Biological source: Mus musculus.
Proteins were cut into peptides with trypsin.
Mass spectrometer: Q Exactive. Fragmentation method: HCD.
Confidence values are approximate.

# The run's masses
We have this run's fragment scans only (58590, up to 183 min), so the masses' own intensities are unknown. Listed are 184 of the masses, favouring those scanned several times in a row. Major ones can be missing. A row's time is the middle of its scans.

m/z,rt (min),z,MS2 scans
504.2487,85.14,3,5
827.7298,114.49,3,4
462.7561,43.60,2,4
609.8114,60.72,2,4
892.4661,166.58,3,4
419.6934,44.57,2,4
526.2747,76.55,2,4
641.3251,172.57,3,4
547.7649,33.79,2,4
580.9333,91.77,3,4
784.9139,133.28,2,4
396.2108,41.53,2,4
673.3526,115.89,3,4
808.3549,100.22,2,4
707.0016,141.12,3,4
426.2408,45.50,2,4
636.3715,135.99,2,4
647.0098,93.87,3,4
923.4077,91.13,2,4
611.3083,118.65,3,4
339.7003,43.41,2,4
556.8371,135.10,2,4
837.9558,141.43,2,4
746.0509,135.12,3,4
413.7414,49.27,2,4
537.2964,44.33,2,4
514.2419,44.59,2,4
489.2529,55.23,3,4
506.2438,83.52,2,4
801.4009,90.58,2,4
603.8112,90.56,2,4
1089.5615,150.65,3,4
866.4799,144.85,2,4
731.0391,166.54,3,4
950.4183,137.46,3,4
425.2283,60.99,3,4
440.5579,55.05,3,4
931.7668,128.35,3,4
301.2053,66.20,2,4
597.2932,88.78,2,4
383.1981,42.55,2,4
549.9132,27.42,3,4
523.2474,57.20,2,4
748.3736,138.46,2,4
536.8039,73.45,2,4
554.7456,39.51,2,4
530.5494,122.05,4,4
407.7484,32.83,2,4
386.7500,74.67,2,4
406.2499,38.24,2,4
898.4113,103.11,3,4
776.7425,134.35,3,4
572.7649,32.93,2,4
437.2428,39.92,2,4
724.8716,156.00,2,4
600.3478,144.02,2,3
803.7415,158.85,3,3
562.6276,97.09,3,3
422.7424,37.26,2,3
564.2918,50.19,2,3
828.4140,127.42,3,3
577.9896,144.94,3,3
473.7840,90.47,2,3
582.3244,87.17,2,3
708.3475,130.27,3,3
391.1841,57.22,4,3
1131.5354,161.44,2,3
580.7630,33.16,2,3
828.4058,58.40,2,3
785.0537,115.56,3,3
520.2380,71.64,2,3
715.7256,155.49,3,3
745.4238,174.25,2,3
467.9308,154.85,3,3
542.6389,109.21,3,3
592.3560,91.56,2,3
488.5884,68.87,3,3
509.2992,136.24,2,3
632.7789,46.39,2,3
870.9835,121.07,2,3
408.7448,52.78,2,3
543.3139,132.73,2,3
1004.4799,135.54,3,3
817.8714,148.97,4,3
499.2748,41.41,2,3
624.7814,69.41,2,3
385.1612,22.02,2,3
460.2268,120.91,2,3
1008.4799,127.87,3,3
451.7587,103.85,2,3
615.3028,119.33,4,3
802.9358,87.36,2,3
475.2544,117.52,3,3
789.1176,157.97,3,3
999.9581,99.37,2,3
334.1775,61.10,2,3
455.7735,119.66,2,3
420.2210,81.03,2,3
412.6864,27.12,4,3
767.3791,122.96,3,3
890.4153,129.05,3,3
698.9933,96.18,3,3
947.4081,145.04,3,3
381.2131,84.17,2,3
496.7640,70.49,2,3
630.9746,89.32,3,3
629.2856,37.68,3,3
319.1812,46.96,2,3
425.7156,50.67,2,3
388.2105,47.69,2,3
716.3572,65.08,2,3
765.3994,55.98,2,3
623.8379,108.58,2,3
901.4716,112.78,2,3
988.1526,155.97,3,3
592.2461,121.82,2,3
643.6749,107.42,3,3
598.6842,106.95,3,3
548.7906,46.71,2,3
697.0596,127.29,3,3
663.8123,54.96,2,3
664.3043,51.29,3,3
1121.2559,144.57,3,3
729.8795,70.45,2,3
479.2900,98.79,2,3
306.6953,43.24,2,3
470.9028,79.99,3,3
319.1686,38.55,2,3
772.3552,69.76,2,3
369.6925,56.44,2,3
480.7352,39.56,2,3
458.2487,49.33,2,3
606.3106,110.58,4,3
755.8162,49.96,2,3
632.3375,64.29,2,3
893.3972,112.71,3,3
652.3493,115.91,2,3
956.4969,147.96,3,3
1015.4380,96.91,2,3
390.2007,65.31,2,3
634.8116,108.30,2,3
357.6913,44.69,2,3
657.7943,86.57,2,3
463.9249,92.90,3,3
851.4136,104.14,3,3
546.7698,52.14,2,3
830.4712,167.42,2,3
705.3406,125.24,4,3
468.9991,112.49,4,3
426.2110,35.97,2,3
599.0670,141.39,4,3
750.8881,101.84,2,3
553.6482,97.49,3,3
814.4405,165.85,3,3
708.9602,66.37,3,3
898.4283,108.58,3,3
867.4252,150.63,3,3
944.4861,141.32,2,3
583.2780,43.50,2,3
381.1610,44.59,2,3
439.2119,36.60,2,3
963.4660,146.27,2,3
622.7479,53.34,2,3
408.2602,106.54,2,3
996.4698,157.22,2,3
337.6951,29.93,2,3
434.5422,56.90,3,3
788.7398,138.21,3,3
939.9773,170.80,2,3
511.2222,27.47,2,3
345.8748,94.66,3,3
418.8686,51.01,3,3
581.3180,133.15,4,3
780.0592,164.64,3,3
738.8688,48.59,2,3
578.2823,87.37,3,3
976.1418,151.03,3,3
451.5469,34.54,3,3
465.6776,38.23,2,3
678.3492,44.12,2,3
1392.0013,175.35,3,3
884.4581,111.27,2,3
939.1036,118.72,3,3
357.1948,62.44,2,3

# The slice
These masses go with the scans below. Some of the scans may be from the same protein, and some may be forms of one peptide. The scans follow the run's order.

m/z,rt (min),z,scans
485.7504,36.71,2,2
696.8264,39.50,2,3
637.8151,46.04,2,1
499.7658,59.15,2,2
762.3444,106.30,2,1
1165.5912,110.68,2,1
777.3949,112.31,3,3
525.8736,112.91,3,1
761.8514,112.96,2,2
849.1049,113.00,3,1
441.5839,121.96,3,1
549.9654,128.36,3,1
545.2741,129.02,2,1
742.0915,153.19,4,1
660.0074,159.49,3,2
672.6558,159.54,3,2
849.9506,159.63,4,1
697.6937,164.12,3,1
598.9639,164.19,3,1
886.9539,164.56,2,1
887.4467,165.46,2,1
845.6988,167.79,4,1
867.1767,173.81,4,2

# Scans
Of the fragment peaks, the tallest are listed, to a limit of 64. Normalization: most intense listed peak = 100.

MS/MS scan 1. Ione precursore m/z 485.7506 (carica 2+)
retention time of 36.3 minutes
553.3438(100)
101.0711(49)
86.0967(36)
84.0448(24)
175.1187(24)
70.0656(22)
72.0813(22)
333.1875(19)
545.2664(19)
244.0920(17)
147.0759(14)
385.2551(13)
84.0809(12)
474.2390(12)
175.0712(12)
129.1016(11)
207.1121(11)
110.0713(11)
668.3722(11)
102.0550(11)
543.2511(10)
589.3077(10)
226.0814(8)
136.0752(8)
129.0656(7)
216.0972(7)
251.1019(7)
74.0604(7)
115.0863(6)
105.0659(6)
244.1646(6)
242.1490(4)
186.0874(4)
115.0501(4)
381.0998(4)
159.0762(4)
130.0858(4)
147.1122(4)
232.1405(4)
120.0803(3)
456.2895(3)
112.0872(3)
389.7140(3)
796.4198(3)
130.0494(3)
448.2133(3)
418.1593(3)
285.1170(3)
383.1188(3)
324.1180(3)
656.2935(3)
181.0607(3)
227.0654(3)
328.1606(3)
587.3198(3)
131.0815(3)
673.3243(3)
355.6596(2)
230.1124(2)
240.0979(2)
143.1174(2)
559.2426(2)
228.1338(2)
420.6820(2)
Proposed peptide: SSQDPAPIR [0.99]
Protein: Propionyl-CoA carboxylase beta chain, mitochondrial (Pccb, Q99MN9)
Fragment matches:
70.0656: immonium P
84.0448: immonium Q-NH3
86.0967: immonium L/I
101.0711: immonium Q
112.0872: immonium R-NH3
147.0759: a(2)
175.0712: b(2)
175.1187: y(1)
285.1170: b(3)-H2O
385.2551: y(3)
389.7140: y(7)-H2O++
418.1593: b(4)
456.2895: y(4)
553.3438: y(5)
668.3722: y(6)

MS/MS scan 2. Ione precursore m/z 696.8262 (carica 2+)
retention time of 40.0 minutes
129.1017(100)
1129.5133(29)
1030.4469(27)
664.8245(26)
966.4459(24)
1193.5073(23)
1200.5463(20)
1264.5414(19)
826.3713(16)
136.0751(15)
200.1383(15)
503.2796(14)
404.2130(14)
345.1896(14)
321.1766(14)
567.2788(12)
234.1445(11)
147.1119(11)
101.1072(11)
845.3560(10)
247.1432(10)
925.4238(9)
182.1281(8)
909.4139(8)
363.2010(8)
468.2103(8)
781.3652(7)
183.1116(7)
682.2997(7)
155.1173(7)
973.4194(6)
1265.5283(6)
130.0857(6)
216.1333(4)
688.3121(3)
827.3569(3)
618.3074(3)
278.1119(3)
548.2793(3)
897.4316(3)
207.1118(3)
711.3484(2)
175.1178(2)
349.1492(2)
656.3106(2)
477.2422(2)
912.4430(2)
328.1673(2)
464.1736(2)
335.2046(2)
Proposed peptide: KAYGGAYDVM(ox)SSK [0.99]
Protein: Propionyl-CoA carboxylase beta chain, mitochondrial (Pccb, Q99MN9)
Fragment matches:
101.1072: a(1)
129.1017: y(1)-H2O
130.0857: y(1)-NH3
136.0751: immonium Y
147.1119: y(1)
182.1281: b(2)-H2O
183.1116: b(2)-NH3
200.1383: b(2)
216.1333: y(2)-H2O
234.1445: y(2)
278.1119: internal YGG
321.1766: y(3)
335.2046: a(3)
345.1896: b(3)-H2O
349.1492: internal AYGG
363.2010: b(3)
404.2130: y(4)-CH4SO
468.2103: y(4)
477.2422: b(5)
503.2796: y(5)-CH4SO
548.2793: b(6)
567.2788: y(5)
618.3074: y(6)-CH4SO
664.8245: parent-CH4SO++
682.2997: y(6)
688.3121: parent-NH3++
711.3484: b(7)
781.3652: y(7)-CH4SO
826.3713: b(8)
827.3569: y(7)-H2O
845.3560: y(7)
925.4238: b(9)
966.4459: y(10)-CH4SO
973.4194: y(9)
1030.4469: y(10)
1129.5133: y(11)-CH4SO
1193.5073: y(11)
1200.5463: y(12)-CH4SO
1264.5414: y(12)

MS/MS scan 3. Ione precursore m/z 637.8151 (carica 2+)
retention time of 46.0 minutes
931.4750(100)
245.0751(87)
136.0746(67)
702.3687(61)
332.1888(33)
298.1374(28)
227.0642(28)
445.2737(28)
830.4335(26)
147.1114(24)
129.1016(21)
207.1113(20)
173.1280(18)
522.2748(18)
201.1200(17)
Proposed peptide: EDVTQEQLGGAK [0.99]
Protein: Propionyl-CoA carboxylase beta chain, mitochondrial (Pccb, Q99MN9)
Fragment matches:
129.1016: y(1)-H2O
147.1114: y(1)
201.1200: y(2)-NH3
227.0642: b(2)-H2O
245.0751: b(2)
332.1888: y(4)
445.2737: y(5)
702.3687: y(7)
830.4335: y(8)
931.4750: y(9)

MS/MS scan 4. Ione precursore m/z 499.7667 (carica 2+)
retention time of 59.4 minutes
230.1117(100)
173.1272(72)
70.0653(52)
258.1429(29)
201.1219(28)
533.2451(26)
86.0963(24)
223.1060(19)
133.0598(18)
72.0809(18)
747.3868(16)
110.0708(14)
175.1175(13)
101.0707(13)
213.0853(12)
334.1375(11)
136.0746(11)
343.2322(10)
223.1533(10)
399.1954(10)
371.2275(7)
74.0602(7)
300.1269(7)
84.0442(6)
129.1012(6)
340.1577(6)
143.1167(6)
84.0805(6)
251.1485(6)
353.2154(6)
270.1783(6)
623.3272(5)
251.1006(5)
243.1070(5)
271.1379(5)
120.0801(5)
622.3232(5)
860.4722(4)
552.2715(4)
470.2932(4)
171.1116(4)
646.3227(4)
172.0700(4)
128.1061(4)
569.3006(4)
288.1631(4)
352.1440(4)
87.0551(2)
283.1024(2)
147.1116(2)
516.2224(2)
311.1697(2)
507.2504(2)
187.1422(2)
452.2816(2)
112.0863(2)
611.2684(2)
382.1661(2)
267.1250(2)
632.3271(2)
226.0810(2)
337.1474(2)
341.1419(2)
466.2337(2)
Proposed peptide: TVGIVGNQPN [0.99]
Protein: Propionyl-CoA carboxylase beta chain, mitochondrial (Pccb, Q99MN9)
Fragment matches:
70.0653: immonium P
72.0809: immonium V
74.0602: a(1)
84.0442: immonium Q-NH3
86.0963: immonium L/I
87.0551: immonium N
101.0707: immonium Q
133.0598: y(1)
143.1167: internal GI-CO
171.1116: internal GI
172.0700: internal GN
173.1272: a(2)
201.1219: b(2)
213.0853: y(2)-NH3
230.1117: y(2)
243.1070: internal NQ
258.1429: b(3)
270.1783: internal VGI
271.1379: internal VGN
300.1269: internal GNQ
340.1577: y(3)-H2O
341.1419: y(3)-NH3
343.2322: a(4)
353.2154: b(4)-H2O
371.2275: b(4)
399.1954: internal VGNQ
452.2816: b(5)-H2O
470.2932: b(5)
611.2684: y(6)-NH3

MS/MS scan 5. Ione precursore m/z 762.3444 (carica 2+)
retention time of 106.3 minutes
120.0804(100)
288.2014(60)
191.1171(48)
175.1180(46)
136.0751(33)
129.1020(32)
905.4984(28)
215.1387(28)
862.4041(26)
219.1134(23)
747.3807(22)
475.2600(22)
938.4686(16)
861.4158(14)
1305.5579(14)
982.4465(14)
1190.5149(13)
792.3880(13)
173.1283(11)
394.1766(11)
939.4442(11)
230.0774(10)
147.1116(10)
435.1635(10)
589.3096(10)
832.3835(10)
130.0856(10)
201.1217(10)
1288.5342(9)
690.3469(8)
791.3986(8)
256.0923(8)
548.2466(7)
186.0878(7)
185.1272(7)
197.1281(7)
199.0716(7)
Proposed peptide: AFDNDVDALC(cam)N(deam)LR [0.75] or anything else [0.25]
Protein: Propionyl-CoA carboxylase beta chain, mitochondrial (Pccb, Q99MN9), if the peptide is right
Fragment matches:
120.0804: immonium F
175.1180: y(1)
185.1272: internal AL
191.1171: a(2)
219.1134: b(2)
230.0774: internal DN
288.2014: y(2)
747.3807: y(6)
862.4041: y(7)
1288.5342: y(11)-NH3
1305.5579: y(11)

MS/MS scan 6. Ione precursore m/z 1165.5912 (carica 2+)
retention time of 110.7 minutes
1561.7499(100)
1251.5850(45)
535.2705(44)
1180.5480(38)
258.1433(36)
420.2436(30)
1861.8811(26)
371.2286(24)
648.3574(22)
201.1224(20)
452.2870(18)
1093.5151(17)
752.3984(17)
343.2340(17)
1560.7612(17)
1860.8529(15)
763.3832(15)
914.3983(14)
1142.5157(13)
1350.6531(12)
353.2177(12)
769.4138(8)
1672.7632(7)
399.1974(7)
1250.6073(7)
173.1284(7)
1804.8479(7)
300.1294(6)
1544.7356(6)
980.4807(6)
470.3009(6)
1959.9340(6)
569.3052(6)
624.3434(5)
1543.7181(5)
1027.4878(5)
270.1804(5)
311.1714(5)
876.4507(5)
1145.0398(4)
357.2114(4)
Against scan 4, the neutral mass is about 1331.65 Da heavier. Recurring here: scan 4's b(2), b(3), b(4) and b(5). Shifted by that mass: that scan's y(2) to 1561.7499 (y(15) here).
Proposed peptide: TVGIVGNQPNVASGC(cam)LDIN(deam)SSVK [0.99]
Protein: Propionyl-CoA carboxylase beta chain, mitochondrial (Pccb, Q99MN9)
Fragment matches:
173.1284: a(2)
201.1224: b(2)
258.1433: b(3)
270.1804: internal VGI
300.1294: internal GNQ
311.1714: internal PNV
343.2340: a(4)
353.2177: b(4)-H2O
371.2286: b(4)
399.1974: internal VGNQ
420.2436: y(4)
452.2870: b(5)-H2O
470.3009: b(5)
535.2705: y(5)
648.3574: y(6)
752.3984: b(8)-NH3
763.3832: y(7)
769.4138: b(8)
980.4807: y(19)++
1093.5151: y(10)
1180.5480: y(11)
1251.5850: y(12)
1350.6531: y(13)
1543.7181: y(15)-H2O
1544.7356: y(15)-NH3
1561.7499: y(15)
1672.7632: y(16)-NH3
1860.8529: y(18)
1959.9340: y(19)

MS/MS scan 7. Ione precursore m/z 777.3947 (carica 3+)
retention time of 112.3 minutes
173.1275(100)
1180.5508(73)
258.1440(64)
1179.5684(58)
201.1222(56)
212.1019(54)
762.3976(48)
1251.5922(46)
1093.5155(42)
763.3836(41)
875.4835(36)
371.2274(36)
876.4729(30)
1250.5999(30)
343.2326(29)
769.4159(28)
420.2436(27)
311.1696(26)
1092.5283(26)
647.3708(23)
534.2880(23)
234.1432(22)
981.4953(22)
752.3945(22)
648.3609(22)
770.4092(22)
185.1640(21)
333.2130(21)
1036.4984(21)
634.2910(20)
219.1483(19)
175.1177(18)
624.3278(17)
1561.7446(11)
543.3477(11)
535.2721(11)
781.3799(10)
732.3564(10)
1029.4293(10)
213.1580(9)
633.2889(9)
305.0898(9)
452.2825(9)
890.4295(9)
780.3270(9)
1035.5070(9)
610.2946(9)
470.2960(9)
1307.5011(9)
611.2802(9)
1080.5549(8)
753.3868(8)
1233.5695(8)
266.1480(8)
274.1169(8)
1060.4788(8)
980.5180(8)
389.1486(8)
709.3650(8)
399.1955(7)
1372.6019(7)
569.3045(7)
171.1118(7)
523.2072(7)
The same neutral mass as scan 6, at another charge, but 2 min later. A modification may sit on another residue here, which would move the fragments between the two sites. The peaks in common include that scan's b(2), b(3), b(4), b(5), b(8), y(4) and y(15).
Proposed peptide: TVGIVGNQPN(deam)VASGC(cam)LDINSSVK [0.90]
Protein: Propionyl-CoA carboxylase beta chain, mitochondrial (Pccb, Q99MN9)
Fragment matches:
171.1118: internal GI
173.1275: a(2)
185.1640: internal IV-CO
201.1222: b(2)
213.1580: internal IV
258.1440: b(3)
305.0898: internal SGC(cam)
333.2130: y(3)
343.2326: a(4)
371.2274: b(4)
389.1486: internal C(cam)LD
399.1955: internal VGNQ
420.2436: y(4)
452.2825: b(5)-H2O
470.2960: b(5)
534.2880: y(5)
624.3278: b(7)-NH3
647.3708: y(6)
752.3945: b(8)-NH3
762.3976: y(7)
769.4159: b(8)
781.3799: y(15)++
875.4835: y(8)
981.4953: b(10)
1035.5070: y(9)
1080.5549: b(11)
1092.5283: y(10)
1179.5684: y(11)
1233.5695: y(12)-NH3
1250.5999: y(12)
1561.7446: y(15)

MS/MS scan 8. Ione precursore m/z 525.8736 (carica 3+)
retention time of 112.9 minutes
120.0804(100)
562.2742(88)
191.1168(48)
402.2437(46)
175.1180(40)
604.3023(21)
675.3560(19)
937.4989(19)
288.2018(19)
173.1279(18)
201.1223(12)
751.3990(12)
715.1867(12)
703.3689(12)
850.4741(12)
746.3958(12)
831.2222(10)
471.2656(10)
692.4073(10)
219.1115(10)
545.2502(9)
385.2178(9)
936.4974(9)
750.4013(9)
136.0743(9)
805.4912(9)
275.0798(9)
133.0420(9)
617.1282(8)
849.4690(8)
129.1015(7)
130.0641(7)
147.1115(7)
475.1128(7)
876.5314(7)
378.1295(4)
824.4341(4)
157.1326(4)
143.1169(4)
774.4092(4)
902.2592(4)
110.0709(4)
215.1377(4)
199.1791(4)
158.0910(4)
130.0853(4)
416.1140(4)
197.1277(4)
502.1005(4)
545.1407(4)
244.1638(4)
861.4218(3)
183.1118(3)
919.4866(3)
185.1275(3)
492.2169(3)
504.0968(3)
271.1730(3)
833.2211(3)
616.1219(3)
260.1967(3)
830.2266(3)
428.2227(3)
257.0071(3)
Proposed peptide: AFDNDVDALC(cam)NLR with an iron(III) ion in place of three protons (+52.911 Da); the site is not settled [0.90]
Protein: Propionyl-CoA carboxylase beta chain, mitochondrial (Pccb, Q99MN9)
Fragment matches:
120.0804: immonium F
133.0420: immonium C(cam)
157.1326: internal AL-CO
158.0910: y(1)-NH3
175.1180: y(1)
185.1275: internal AL
191.1168: a(2)
219.1115: b(2)
271.1730: y(2)-NH3
275.0798: internal C(cam)N
288.2018: y(2)
385.2178: y(3)-NH3
402.2437: y(3)
545.2502: y(4)-NH3
562.2742: y(4)
616.1219: b(5)
675.3560: y(5)
715.1867: b(6)
746.3958: y(6)
861.4218: y(7)

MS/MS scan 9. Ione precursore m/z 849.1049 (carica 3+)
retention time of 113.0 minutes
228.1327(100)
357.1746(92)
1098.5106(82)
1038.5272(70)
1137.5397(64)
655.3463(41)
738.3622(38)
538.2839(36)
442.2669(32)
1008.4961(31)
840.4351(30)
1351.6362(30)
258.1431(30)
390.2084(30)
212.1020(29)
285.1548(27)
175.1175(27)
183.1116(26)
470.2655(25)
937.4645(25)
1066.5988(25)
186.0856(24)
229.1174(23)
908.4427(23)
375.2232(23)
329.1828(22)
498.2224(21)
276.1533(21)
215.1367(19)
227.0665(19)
Proposed peptide: GAVEIIFK(me)GHQDVEAAQAEYVEK [0.85] or anything else [0.15]
Protein: Propionyl-CoA carboxylase beta chain, mitochondrial (Pccb, Q99MN9)
Fragment matches:
228.1327: b(3)
229.1174: internal VE
258.1431: y(2)-H2O
276.1533: y(2)
329.1828: a(4)
357.1746: b(4)
375.2232: y(3)
442.2669: a(5)
470.2655: b(5)
538.2839: y(4)
655.3463: b(12)++
738.3622: y(6)
840.4351: b(16)++
908.4427: y(16)++
937.4645: y(8)
1008.4961: y(9)
1038.5272: y(18)++
1066.5988: b(10)
1137.5397: y(10)
1351.6362: y(12)

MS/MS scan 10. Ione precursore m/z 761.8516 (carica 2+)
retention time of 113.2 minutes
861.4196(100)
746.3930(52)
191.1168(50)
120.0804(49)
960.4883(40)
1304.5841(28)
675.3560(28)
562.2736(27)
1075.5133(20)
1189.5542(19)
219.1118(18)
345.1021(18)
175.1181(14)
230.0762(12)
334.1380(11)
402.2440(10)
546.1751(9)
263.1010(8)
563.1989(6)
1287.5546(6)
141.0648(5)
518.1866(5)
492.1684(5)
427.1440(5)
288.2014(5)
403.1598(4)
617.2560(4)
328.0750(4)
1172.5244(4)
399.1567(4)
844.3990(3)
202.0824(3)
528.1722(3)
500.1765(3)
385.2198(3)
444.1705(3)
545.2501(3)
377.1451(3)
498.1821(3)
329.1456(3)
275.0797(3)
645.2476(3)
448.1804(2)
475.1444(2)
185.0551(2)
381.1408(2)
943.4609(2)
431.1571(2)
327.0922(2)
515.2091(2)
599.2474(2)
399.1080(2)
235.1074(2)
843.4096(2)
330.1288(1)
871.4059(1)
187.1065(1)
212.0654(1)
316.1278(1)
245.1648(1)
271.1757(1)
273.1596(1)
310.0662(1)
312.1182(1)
Compared with scan 8, this peptide measures about 52.91 Da lighter. Recurring here: scan 8's b(2), y(1), y(2), y(3), y(4), y(5), y(6) and y(7).
Proposed peptide: AFDNDVDALC(cam)NLR [0.99]
Protein: Propionyl-CoA carboxylase beta chain, mitochondrial (Pccb, Q99MN9)
Fragment matches:
120.0804: immonium F
175.1181: y(1)
191.1168: a(2)
202.0824: internal DN-CO
219.1118: b(2)
230.0762: internal DN
235.1074: internal FD-CO
263.1010: internal FD
271.1757: y(2)-NH3
275.0797: internal C(cam)N
288.2014: y(2)
316.1278: b(3)-H2O
329.1456: internal NDV
330.1288: internal DVD
334.1380: b(3)
345.1021: internal DND
377.1451: internal FDN
385.2198: y(3)-NH3
402.2440: y(3)
431.1571: b(4)-NH3
444.1705: internal DNDV
448.1804: b(4)
492.1684: internal FDND
545.2501: y(4)-NH3
546.1751: b(5)-NH3
562.2736: y(4)
645.2476: b(6)-NH3
675.3560: y(5)
746.3930: y(6)
843.4096: y(7)-H2O
844.3990: y(7)-NH3
861.4196: y(7)
943.4609: y(8)-NH3
960.4883: y(8)
1075.5133: y(9)
1172.5244: y(10)-NH3
1189.5542: y(10)
1287.5546: y(11)-NH3
1304.5841: y(11)

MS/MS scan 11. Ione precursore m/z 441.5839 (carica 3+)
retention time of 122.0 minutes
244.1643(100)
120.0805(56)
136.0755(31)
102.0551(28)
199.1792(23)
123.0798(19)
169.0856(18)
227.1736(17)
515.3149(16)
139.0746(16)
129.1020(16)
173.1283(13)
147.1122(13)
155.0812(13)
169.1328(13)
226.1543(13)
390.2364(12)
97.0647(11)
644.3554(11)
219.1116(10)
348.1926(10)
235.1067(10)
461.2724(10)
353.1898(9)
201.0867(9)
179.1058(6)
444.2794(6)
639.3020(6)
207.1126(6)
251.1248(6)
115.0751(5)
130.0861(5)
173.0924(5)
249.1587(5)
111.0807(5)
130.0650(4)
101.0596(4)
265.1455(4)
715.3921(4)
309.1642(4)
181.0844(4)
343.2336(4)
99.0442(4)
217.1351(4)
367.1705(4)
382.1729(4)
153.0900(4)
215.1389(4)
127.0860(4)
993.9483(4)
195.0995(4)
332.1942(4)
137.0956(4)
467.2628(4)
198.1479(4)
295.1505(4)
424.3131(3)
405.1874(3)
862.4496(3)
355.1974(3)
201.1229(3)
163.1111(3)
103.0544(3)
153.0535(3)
Proposed peptide: LLYAFAEATVPK [0.99]
Protein: Propionyl-CoA carboxylase beta chain, mitochondrial (Pccb, Q99MN9)
Fragment matches:
102.0551: immonium E
120.0805: immonium F
129.1020: y(1)-H2O
130.0861: y(1)-NH3
136.0755: immonium Y
147.1122: y(1)
155.0812: internal AT-H2O
173.0924: internal AT
173.1283: internal TV-CO
199.1792: a(2)
201.0867: internal AE
201.1229: internal TV
207.1126: internal YA-CO
219.1116: internal AF
226.1543: y(2)-H2O
227.1736: b(2)
235.1067: internal YA
244.1643: y(2)
249.1587: y(5)-H2O++
343.2336: y(3)
348.1926: internal LYA
382.1729: internal YAF
390.2364: b(3)
444.2794: y(4)
461.2724: b(4)
515.3149: y(5)
644.3554: y(6)
715.3921: y(7)

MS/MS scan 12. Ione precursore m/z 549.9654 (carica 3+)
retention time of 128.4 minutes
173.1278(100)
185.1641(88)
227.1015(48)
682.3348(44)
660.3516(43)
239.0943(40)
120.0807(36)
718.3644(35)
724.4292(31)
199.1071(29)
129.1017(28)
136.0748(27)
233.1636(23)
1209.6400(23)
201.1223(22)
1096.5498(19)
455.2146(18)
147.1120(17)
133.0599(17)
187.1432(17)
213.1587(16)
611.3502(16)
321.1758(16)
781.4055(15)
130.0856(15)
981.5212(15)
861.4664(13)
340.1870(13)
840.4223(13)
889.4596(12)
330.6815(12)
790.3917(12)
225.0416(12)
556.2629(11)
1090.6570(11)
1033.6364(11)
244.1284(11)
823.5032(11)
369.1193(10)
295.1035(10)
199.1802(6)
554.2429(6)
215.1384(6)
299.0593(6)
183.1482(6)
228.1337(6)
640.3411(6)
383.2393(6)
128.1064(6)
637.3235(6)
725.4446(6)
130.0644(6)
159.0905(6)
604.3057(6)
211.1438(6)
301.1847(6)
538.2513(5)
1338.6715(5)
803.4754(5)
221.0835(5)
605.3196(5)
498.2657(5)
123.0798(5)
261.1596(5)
Proposed peptide: LVPELDTVVPLESSK with a sodium ion in place of a proton (+21.982 Da) (unlocalised) [0.90]
Protein: Propionyl-CoA carboxylase beta chain, mitochondrial (Pccb, Q99MN9)
Fragment matches:
129.1017: y(1)-H2O
130.0856: y(1)-NH3
147.1120: y(1)
185.1641: a(2)
213.1587: b(2)
321.1758: y(3)
330.6815: y(6)++
340.1870: internal PEL
605.3196: y(11)++
660.3516: y(6)
718.3644: y(13)++
790.3917: b(7)
861.4664: a(8)
889.4596: b(8)
1096.5498: y(10)
1338.6715: y(12)

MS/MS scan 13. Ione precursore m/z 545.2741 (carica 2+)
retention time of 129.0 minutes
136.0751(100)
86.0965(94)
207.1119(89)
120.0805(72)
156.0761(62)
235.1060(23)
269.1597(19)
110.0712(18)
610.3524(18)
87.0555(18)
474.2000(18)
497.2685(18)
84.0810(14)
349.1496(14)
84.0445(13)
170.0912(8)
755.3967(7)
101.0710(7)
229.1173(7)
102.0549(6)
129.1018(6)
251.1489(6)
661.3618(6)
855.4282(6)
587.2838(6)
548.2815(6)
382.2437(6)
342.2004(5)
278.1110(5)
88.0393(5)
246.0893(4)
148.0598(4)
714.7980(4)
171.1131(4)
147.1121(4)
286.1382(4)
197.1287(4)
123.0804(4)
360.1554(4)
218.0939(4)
Proposed peptide: AYNMLDIIH [0.99]
Protein: Propionyl-CoA carboxylase beta chain, mitochondrial (Pccb, Q99MN9)
Fragment matches:
86.0965: immonium L/I
87.0555: immonium N
88.0393: immonium D
110.0712: immonium H
136.0751: immonium Y
156.0761: y(1)
207.1119: a(2)
218.0939: internal NM-CO
229.1173: internal LD
235.1060: b(2)
246.0893: internal NM
251.1489: y(2)-H2O
269.1597: y(2)
278.1110: internal YN
342.2004: internal LDI
349.1496: b(3)
360.1554: internal MLD
382.2437: y(3)
474.2000: internal NMLD
497.2685: y(4)
610.3524: y(5)
855.4282: y(7)

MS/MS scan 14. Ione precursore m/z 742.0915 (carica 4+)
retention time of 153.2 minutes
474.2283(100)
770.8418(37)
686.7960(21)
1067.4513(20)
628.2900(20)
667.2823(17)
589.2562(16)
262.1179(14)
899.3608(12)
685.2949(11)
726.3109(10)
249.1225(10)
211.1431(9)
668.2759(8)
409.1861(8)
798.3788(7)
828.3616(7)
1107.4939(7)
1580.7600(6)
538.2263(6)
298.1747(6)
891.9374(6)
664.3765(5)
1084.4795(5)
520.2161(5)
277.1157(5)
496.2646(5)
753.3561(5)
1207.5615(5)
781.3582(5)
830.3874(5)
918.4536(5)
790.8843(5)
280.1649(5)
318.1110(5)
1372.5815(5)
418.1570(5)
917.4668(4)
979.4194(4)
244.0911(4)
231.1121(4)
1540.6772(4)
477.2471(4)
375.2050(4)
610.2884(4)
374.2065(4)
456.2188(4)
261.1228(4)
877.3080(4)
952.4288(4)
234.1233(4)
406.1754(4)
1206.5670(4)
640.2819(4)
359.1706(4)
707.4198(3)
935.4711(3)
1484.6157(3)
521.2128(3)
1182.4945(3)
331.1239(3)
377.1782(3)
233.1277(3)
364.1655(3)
Proposed peptide: EFFNFLPLSSQDPAPIREC(triox)HDPSDR [0.90]
Protein: Propionyl-CoA carboxylase beta chain, mitochondrial (Pccb, Q99MN9)
Fragment matches:
211.1431: internal LP
234.1233: internal FN-CO
244.0911: internal QD
249.1225: a(2)
262.1179: internal FN
277.1157: b(2)
280.1649: internal PLS-H2O
298.1747: internal PLS
331.1239: internal SQD
359.1706: y(3)-H2O
377.1782: y(3)
406.1754: b(3)-H2O
409.1861: internal FFN
418.1570: internal SSQD
456.2188: y(4)-H2O
474.2283: y(4)
520.2161: b(4)-H2O
538.2263: b(4)
589.2562: y(5)
628.2900: internal PLSSQD
664.3765: internal PAPIRE
667.2823: b(5)-H2O
668.2759: b(5)-NH3
685.2949: b(5)
686.7960: y(11)++
726.3109: y(6)
770.8418: y(13)++
781.3582: b(6)-NH3
798.3788: b(6)
828.3616: y(14)++
877.3080: y(7)
979.4194: y(17)++
1084.4795: y(19)++
1372.5815: y(11)
1540.6772: y(13)

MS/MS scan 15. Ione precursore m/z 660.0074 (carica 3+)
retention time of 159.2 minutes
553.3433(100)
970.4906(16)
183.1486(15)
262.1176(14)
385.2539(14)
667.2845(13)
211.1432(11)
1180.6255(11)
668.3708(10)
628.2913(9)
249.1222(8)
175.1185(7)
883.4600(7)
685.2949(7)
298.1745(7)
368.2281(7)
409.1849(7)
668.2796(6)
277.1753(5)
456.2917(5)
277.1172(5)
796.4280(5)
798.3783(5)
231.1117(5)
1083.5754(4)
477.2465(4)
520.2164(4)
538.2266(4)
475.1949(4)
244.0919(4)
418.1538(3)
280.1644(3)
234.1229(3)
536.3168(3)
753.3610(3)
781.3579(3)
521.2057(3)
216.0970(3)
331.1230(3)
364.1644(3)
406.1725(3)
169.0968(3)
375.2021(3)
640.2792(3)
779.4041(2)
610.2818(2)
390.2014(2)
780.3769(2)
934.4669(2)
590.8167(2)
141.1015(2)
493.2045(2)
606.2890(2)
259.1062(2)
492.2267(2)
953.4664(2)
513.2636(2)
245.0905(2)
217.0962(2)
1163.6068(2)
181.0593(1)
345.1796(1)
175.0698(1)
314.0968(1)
Against scan 1, the neutral mass is about 1007.51 Da heavier. Shared peaks include scan 1's y(1), y(3), y(4), y(5) and y(6).
Proposed peptide: EFFNFLPLSSQDPAPIR [0.99]
Protein: Propionyl-CoA carboxylase beta chain, mitochondrial (Pccb, Q99MN9)
Fragment matches:
141.1015: internal PA-CO
169.0968: internal PA
175.0698: internal SS
175.1185: y(1)
183.1486: internal LP-CO
211.1432: internal LP
216.0970: internal SQ
234.1229: internal FN-CO
244.0919: internal QD
249.1222: a(2)
259.1062: b(2)-H2O
262.1176: internal FN
277.1172: b(2)
277.1753: y(5)++
280.1644: internal PLS-H2O
298.1745: internal PLS
331.1230: internal SQD
368.2281: y(3)-NH3
375.2021: internal NFL
385.2539: y(3)
390.2014: y(7)-NH3++
406.1725: b(3)-H2O
409.1849: internal FFN
418.1538: internal SSQD
456.2917: y(4)
513.2636: internal PLSSQ
520.2164: b(4)-H2O
521.2057: b(4)-NH3
536.3168: y(5)-NH3
538.2266: b(4)
553.3433: y(5)
590.8167: y(11)++
628.2913: internal PLSSQD
667.2845: b(5)-H2O
668.3708: y(6)
685.2949: b(5)
779.4041: y(7)-NH3
781.3579: b(6)-NH3
796.4280: y(7)
798.3783: b(6)
883.4600: y(8)
953.4664: y(9)-NH3
970.4906: y(9)
1083.5754: y(10)
1163.6068: y(11)-NH3
1180.6255: y(11)

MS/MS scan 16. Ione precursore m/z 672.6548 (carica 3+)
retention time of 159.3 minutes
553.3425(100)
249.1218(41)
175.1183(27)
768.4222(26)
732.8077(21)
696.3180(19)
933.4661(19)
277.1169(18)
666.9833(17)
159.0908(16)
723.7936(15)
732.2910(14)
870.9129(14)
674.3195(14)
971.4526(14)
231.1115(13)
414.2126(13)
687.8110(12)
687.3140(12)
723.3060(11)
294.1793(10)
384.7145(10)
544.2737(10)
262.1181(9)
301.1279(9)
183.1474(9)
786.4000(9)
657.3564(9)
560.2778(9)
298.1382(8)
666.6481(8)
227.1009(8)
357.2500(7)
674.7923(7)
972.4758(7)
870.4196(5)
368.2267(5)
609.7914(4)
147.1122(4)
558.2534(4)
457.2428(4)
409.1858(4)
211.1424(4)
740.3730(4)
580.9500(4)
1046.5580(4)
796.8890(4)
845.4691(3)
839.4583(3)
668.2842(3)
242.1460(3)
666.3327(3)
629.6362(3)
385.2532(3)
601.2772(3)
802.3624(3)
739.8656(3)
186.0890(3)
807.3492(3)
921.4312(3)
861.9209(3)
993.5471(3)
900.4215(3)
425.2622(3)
Against scan 15, the neutral mass is about 37.94 Da heavier. The peaks in common include scan 15's b(2), y(1), y(3) and y(5). Moved by the same mass, divided by the ion's charge: scan 15's y(11)++ to 609.7914.
Proposed peptide: EFFNFLPLSSQDPAPIR + a calcium ion in place of two protons (+37.947 Da) (site open) [0.90]
Protein: Propionyl-CoA carboxylase beta chain, mitochondrial (Pccb, Q99MN9)
Fragment matches:
175.1183: y(1)
249.1218: a(2)
277.1169: b(2)
368.2267: y(3)-NH3
385.2532: y(3)
409.1858: internal FFN
553.3425: y(5)
601.2772: y(11)-NH3++
609.7914: y(11)++
629.6362: y(16)+++
666.3327: y(12)++
666.6481: parent-H2O+++
666.9833: parent-NH3+++
739.8656: y(13)++
740.3730: y(13)++ iso1
796.8890: y(14)++
870.4196: y(15)++

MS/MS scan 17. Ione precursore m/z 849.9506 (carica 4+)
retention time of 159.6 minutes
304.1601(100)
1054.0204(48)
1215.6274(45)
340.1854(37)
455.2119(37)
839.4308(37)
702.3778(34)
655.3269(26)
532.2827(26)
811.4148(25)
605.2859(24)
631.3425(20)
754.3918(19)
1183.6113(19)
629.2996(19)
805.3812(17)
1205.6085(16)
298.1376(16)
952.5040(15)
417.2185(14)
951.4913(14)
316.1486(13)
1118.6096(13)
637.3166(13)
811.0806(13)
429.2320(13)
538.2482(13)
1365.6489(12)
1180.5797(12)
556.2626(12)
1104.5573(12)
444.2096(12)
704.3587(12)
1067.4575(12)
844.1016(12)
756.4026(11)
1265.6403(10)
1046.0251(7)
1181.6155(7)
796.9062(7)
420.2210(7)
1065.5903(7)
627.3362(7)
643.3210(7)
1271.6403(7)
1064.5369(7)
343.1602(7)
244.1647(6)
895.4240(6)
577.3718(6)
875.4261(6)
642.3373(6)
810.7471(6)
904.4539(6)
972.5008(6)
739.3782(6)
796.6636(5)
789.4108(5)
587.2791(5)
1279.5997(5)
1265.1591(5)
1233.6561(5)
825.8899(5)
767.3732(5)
Proposed peptide: LVPELDTVVPLESSKAYNM(ox)LDIIHAVIDER selected as M+1 [0.90]
Protein: Propionyl-CoA carboxylase beta chain, mitochondrial (Pccb, Q99MN9)
Fragment matches:
298.1376: internal DTV-H2O
304.1601: y(2)
316.1486: internal DTV
340.1854: internal PEL
420.2210: y(7)++
429.2320: internal LDTV
455.2119: internal PELD
532.2827: y(4)
556.2626: internal PELDT
631.3425: y(5)
655.3269: internal PELDTV
702.3778: y(6)
796.6636: y(28)++++
810.7471: y(21)+++
811.0806: y(21)+++ iso1
811.4148: y(21)+++ iso2
839.4308: y(7)
952.5040: y(8)
1046.0251: y(18)++
1065.5903: y(9)
1183.6113: y(21)-CH4SO++
1215.6274: y(21)++
1265.1591: y(22)++

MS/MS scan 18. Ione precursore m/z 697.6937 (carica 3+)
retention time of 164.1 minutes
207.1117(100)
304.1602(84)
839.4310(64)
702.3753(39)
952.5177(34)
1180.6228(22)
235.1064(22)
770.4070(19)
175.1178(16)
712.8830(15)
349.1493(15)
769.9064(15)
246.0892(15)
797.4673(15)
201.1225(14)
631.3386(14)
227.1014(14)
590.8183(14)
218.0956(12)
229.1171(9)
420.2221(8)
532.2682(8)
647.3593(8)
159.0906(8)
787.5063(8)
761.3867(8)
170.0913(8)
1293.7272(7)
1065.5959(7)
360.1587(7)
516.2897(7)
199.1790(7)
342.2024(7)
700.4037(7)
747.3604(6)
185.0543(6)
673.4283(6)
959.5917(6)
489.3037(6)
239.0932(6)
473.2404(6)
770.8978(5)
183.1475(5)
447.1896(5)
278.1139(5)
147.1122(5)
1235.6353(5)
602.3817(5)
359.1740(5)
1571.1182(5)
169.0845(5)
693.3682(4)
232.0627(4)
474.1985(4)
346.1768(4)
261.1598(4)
Proposed peptide: SSKAYNM(ox)LDIIHAVIDER [0.90]
Protein: Propionyl-CoA carboxylase beta chain, mitochondrial (Pccb, Q99MN9)
Fragment matches:
175.1178: y(1)
201.1225: internal LD-CO
207.1117: internal AY-CO
229.1171: internal LD
235.1064: internal AY
278.1139: internal YN
304.1602: y(2)
342.2024: internal LDI
349.1493: internal AYN
420.2221: y(7)++
532.2682: y(4)
590.8183: y(10)++
631.3386: y(5)
647.3593: y(11)++
702.3753: y(6)
839.4310: y(7)
952.5177: y(8)
1065.5959: y(9)
1180.6228: y(10)
1293.7272: y(11)

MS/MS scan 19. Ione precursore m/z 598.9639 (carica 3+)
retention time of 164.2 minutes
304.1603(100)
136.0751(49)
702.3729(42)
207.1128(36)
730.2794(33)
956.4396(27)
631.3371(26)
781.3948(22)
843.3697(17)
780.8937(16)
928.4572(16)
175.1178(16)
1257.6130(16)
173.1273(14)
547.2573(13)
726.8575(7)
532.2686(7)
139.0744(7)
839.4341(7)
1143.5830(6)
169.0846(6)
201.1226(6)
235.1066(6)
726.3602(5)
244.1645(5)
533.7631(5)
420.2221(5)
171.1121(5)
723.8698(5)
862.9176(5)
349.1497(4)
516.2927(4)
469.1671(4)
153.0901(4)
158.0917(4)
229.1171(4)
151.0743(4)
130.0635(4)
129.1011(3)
Relative to scan 18, this peptide measures about 296.19 Da lighter. The peaks in common include scan 18's y(1), y(2), y(4), y(5), y(6), y(7) and y(7)++.
Proposed peptide: AYNMLDIIHAVIDER and a sodium ion in place of a proton (+21.982 Da), position not fixed by the fragments [0.90]
Protein: Propionyl-CoA carboxylase beta chain, mitochondrial (Pccb, Q99MN9)
Fragment matches:
136.0751: immonium Y
158.0917: y(1)-NH3
171.1121: internal AV
175.1178: y(1)
201.1226: internal ID-CO
207.1128: a(2)
229.1171: internal ID
235.1066: b(2)
304.1603: y(2)
349.1497: b(3)
420.2221: y(7)++
532.2686: y(4)
547.2573: b(9)++
631.3371: y(5)
702.3729: y(6)
723.8698: y(12)++
730.2794: b(6)
780.8937: y(13)++
781.3948: y(13)++ iso1
839.4341: y(7)
843.3697: b(7)
928.4572: a(8)
956.4396: b(8)

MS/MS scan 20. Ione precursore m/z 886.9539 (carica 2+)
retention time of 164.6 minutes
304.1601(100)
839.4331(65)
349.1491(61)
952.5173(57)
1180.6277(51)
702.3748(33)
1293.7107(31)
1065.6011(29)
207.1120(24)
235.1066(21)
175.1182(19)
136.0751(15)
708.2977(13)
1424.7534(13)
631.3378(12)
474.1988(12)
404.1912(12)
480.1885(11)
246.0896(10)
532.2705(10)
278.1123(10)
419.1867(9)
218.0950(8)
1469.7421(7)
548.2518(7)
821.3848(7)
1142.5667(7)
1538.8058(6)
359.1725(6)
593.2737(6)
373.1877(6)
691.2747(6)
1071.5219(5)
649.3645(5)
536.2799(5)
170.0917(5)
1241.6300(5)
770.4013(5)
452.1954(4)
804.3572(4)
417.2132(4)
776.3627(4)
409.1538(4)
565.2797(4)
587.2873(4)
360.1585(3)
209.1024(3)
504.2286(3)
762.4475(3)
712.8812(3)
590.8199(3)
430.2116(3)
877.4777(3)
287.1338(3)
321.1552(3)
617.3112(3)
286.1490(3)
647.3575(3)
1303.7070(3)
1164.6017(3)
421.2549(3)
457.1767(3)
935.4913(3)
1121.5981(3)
Compared with scan 19, this peptide measures about 21.98 Da lighter. Recurring here: that scan's b(2), b(3), y(1), y(2), y(4), y(5), y(6) and y(7). Shifted by that mass, divided by the ion's charge: scan 19's b(6) to 708.2977, b(7) to 821.3848, y(12)++ to 712.8812.
Proposed peptide: AYNMLDIIHAVIDER [0.99]
Protein: Propionyl-CoA carboxylase beta chain, mitochondrial (Pccb, Q99MN9)
Fragment matches:
136.0751: immonium Y
175.1182: y(1)
207.1120: a(2)
209.1024: internal HA
218.0950: internal NM-CO
235.1066: b(2)
246.0896: internal NM
278.1123: internal YN
286.1490: y(2)-H2O
287.1338: y(2)-NH3
304.1601: y(2)
321.1552: a(3)
349.1491: b(3)
359.1725: internal NML
360.1585: internal MLD
409.1538: internal YNM
419.1867: y(3)
421.2549: internal IHAV
452.1954: a(4)
474.1988: internal NMLD
480.1885: b(4)
532.2705: y(4)
565.2797: a(5)
590.8199: y(10)++
593.2737: b(5)
631.3378: y(5)
647.3575: y(11)++
691.2747: b(6)-NH3
702.3748: y(6)
708.2977: b(6)
712.8812: y(12)++
804.3572: b(7)-NH3
821.3848: b(7)
839.4331: y(7)
935.4913: y(8)-NH3
952.5173: y(8)
1065.6011: y(9)
1071.5219: b(9)
1142.5667: b(10)
1180.6277: y(10)
1241.6300: b(11)
1293.7107: y(11)
1424.7534: y(12)
1469.7421: b(13)
1538.8058: y(13)

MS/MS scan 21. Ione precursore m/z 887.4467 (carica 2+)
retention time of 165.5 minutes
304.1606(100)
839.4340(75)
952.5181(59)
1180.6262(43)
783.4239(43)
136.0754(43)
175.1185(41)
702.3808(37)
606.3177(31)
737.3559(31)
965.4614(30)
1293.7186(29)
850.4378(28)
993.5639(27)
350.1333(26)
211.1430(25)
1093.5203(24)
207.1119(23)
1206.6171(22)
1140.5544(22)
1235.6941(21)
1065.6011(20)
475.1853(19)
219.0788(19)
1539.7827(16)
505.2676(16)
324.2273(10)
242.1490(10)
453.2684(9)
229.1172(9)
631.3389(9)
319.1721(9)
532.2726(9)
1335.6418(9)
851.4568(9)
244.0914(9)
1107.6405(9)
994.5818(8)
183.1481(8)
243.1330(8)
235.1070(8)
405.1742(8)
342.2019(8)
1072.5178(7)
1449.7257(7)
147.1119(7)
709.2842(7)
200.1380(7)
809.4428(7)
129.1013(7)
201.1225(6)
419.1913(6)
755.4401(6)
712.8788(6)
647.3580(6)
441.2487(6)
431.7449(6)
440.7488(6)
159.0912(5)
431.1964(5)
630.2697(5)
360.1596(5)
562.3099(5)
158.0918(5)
Compared with scan 20, the neutral mass is about 0.99 Da heavier. Shared peaks include that scan's y(6), y(7), y(8), y(9), y(10), y(11), y(11)++ and y(12)++. Moved by the same mass: that scan's b(3) to 350.1333, b(6) to 709.2842, b(9) to 1072.5178, y(13) to 1539.7827.
Proposed peptide: AYN(deam)MLDIIHAVIDER [0.99]
Protein: Propionyl-CoA carboxylase beta chain, mitochondrial (Pccb, Q99MN9)
Fragment matches:
136.0754: immonium Y
158.0918: y(1)-NH3
175.1185: y(1)
201.1225: internal LD-CO
207.1119: a(2)
229.1172: internal LD
235.1070: b(2)
304.1606: y(2)
342.2019: internal LDI
350.1333: b(3)
360.1596: internal N(deam)ML
419.1913: y(3)
475.1853: internal N(deam)MLD
532.2726: y(4)
631.3389: y(5)
647.3580: y(11)++
702.3808: y(6)
709.2842: b(6)
712.8788: y(12)++
839.4340: y(7)
952.5181: y(8)
1065.6011: y(9)
1072.5178: b(9)
1180.6262: y(10)
1293.7186: y(11)
1539.7827: y(13)

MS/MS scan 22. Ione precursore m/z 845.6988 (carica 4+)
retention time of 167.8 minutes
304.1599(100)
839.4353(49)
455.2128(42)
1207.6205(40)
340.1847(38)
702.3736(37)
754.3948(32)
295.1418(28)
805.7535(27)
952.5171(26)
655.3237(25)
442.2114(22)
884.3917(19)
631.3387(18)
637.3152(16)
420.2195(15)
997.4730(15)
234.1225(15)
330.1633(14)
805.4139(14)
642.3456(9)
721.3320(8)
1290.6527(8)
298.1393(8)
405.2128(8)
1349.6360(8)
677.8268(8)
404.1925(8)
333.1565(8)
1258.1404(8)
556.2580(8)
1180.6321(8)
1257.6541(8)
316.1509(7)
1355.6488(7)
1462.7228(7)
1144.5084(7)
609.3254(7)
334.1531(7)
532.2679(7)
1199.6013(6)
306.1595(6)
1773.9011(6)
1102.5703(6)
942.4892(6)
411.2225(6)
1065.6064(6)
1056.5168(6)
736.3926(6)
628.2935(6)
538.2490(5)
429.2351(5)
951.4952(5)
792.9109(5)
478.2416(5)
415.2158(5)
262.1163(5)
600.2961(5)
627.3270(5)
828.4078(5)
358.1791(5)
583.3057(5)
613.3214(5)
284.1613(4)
Relative to scan 20, the neutral mass is about 1606.87 Da heavier. Shared peaks include that scan's y(2), y(4), y(5), y(6), y(7), y(8), y(9) and y(10).
Proposed peptide: LVPELDTVVPLESSKAYNMLDIIHAVIDER [0.90]
Protein: Propionyl-CoA carboxylase beta chain, mitochondrial (Pccb, Q99MN9)
Fragment matches:
298.1393: internal DTV-H2O
304.1599: y(2)
316.1509: internal DTV
330.1633: internal LDT
340.1847: internal PEL
415.2158: internal DTVV
420.2195: y(7)++
429.2351: internal LDTV
455.2128: internal PELD
532.2679: y(4)
556.2580: internal PELDT
613.3214: y(5)-H2O
631.3387: y(5)
642.3456: internal PLESSK
655.3237: internal PELDTV
702.3736: y(6)
805.4139: y(21)+++
805.7535: y(21)+++ iso1
839.4353: y(7)
942.4892: y(16)-NH3++
952.5171: y(8)
1065.6064: y(9)
1180.6321: y(10)
1207.6205: y(21)++

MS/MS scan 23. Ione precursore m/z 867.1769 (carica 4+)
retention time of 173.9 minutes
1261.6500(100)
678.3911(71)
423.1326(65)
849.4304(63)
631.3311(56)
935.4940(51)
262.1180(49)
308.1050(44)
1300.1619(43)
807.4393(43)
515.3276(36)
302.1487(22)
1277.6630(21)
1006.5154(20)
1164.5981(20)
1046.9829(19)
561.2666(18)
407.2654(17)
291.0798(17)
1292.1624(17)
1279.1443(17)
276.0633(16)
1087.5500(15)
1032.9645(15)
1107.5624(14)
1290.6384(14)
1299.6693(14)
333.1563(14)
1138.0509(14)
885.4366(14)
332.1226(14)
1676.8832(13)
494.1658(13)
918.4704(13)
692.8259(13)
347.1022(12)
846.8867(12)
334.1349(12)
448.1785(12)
Proposed peptide: FC(cam)DAFNIPLITFVDVPGFLPGTAQEYGGIIR and a calcium ion in place of two protons (+37.947 Da), position not fixed by the fragments [0.40] or anything else [0.60]
Protein: Propionyl-CoA carboxylase beta chain, mitochondrial (Pccb, Q99MN9), if the peptide is right
Fragment matches:
262.1180: internal FN
276.0633: internal C(cam)D
302.1487: internal PGF
308.1050: b(2)
333.1563: internal AFN
347.1022: internal C(cam)DA
423.1326: b(3)
448.1785: internal DAFN
494.1658: b(4)
515.3276: y(5)
631.3311: y(12)++
678.3911: y(6)
807.4393: y(7)
918.4704: y(8)-NH3
935.4940: y(8)
1006.5154: y(9)
1107.5624: y(10)
1138.0509: y(21)++
1164.5981: y(11)
1261.6500: y(12)
1290.6384: y(24)-H2O++
1299.6693: y(24)++
1300.1619: y(24)++ iso1

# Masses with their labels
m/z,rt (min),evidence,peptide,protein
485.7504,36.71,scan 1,SSQDPAPIR,Pccb
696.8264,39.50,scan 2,KAYGGAYDVM(ox)SSK,Pccb
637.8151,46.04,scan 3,EDVTQEQLGGAK,Pccb
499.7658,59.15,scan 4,TVGIVGNQPN,Pccb
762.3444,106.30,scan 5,AFDNDVDALC(cam)N(deam)LR (uncertain),"Pccb, if the peptide is right"
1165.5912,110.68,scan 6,TVGIVGNQPNVASGC(cam)LDIN(deam)SSVK,Pccb
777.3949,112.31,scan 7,TVGIVGNQPN(deam)VASGC(cam)LDINSSVK,Pccb
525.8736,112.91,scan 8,"AFDNDVDALC(cam)NLR, carrying an iron(III) ion in place of three protons (+52.911 Da) at an undetermined site",Pccb
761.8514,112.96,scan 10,AFDNDVDALC(cam)NLR,Pccb
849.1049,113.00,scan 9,GAVEIIFK(me)GHQDVEAAQAEYVEK,Pccb
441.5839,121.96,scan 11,LLYAFAEATVPK,Pccb
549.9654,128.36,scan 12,"LVPELDTVVPLESSK, carrying a sodium ion in place of a proton (+21.982 Da) at an undetermined site",Pccb
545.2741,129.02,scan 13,AYNMLDIIH,Pccb
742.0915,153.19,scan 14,EFFNFLPLSSQDPAPIREC(triox)HDPSDR,Pccb
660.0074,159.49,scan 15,EFFNFLPLSSQDPAPIR,Pccb
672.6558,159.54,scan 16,EFFNFLPLSSQDPAPIR + a calcium ion in place of two protons (+37.947 Da) (site open),Pccb
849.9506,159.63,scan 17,LVPELDTVVPLESSKAYNM(ox)LDIIHAVIDER selected as M+1,Pccb
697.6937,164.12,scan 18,SSKAYNM(ox)LDIIHAVIDER,Pccb
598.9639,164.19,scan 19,AYNMLDIIHAVIDER with a sodium ion in place of a proton (+21.982 Da); the site is not settled,Pccb
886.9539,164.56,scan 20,AYNMLDIIHAVIDER,Pccb
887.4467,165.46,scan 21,AYN(deam)MLDIIHAVIDER,Pccb
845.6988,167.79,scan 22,LVPELDTVVPLESSKAYNMLDIIHAVIDER,Pccb
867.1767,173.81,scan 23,"FC(cam)DAFNIPLITFVDVPGFLPGTAQEYGGIIR and a calcium ion in place of two protons (+37.947 Da), position not fixed by the fragments (only a guess)","Pccb, if the peptide is right"

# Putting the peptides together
- Scans 1, 2, 3, 4, 6, 7, 8, 9, 10, 11, 12, 13, 14, 15, 16, 17, 18, 19, 20, 21 and 22: 15 peptides of Propionyl-CoA carboxylase beta chain, mitochondrial (Pccb, Q99MN9). These scans cover residues 239-250, 262-329, 353-375, 417-428, 435-447 and 469-491 of its 541 residues. Scans 5 and 23 may belong here too.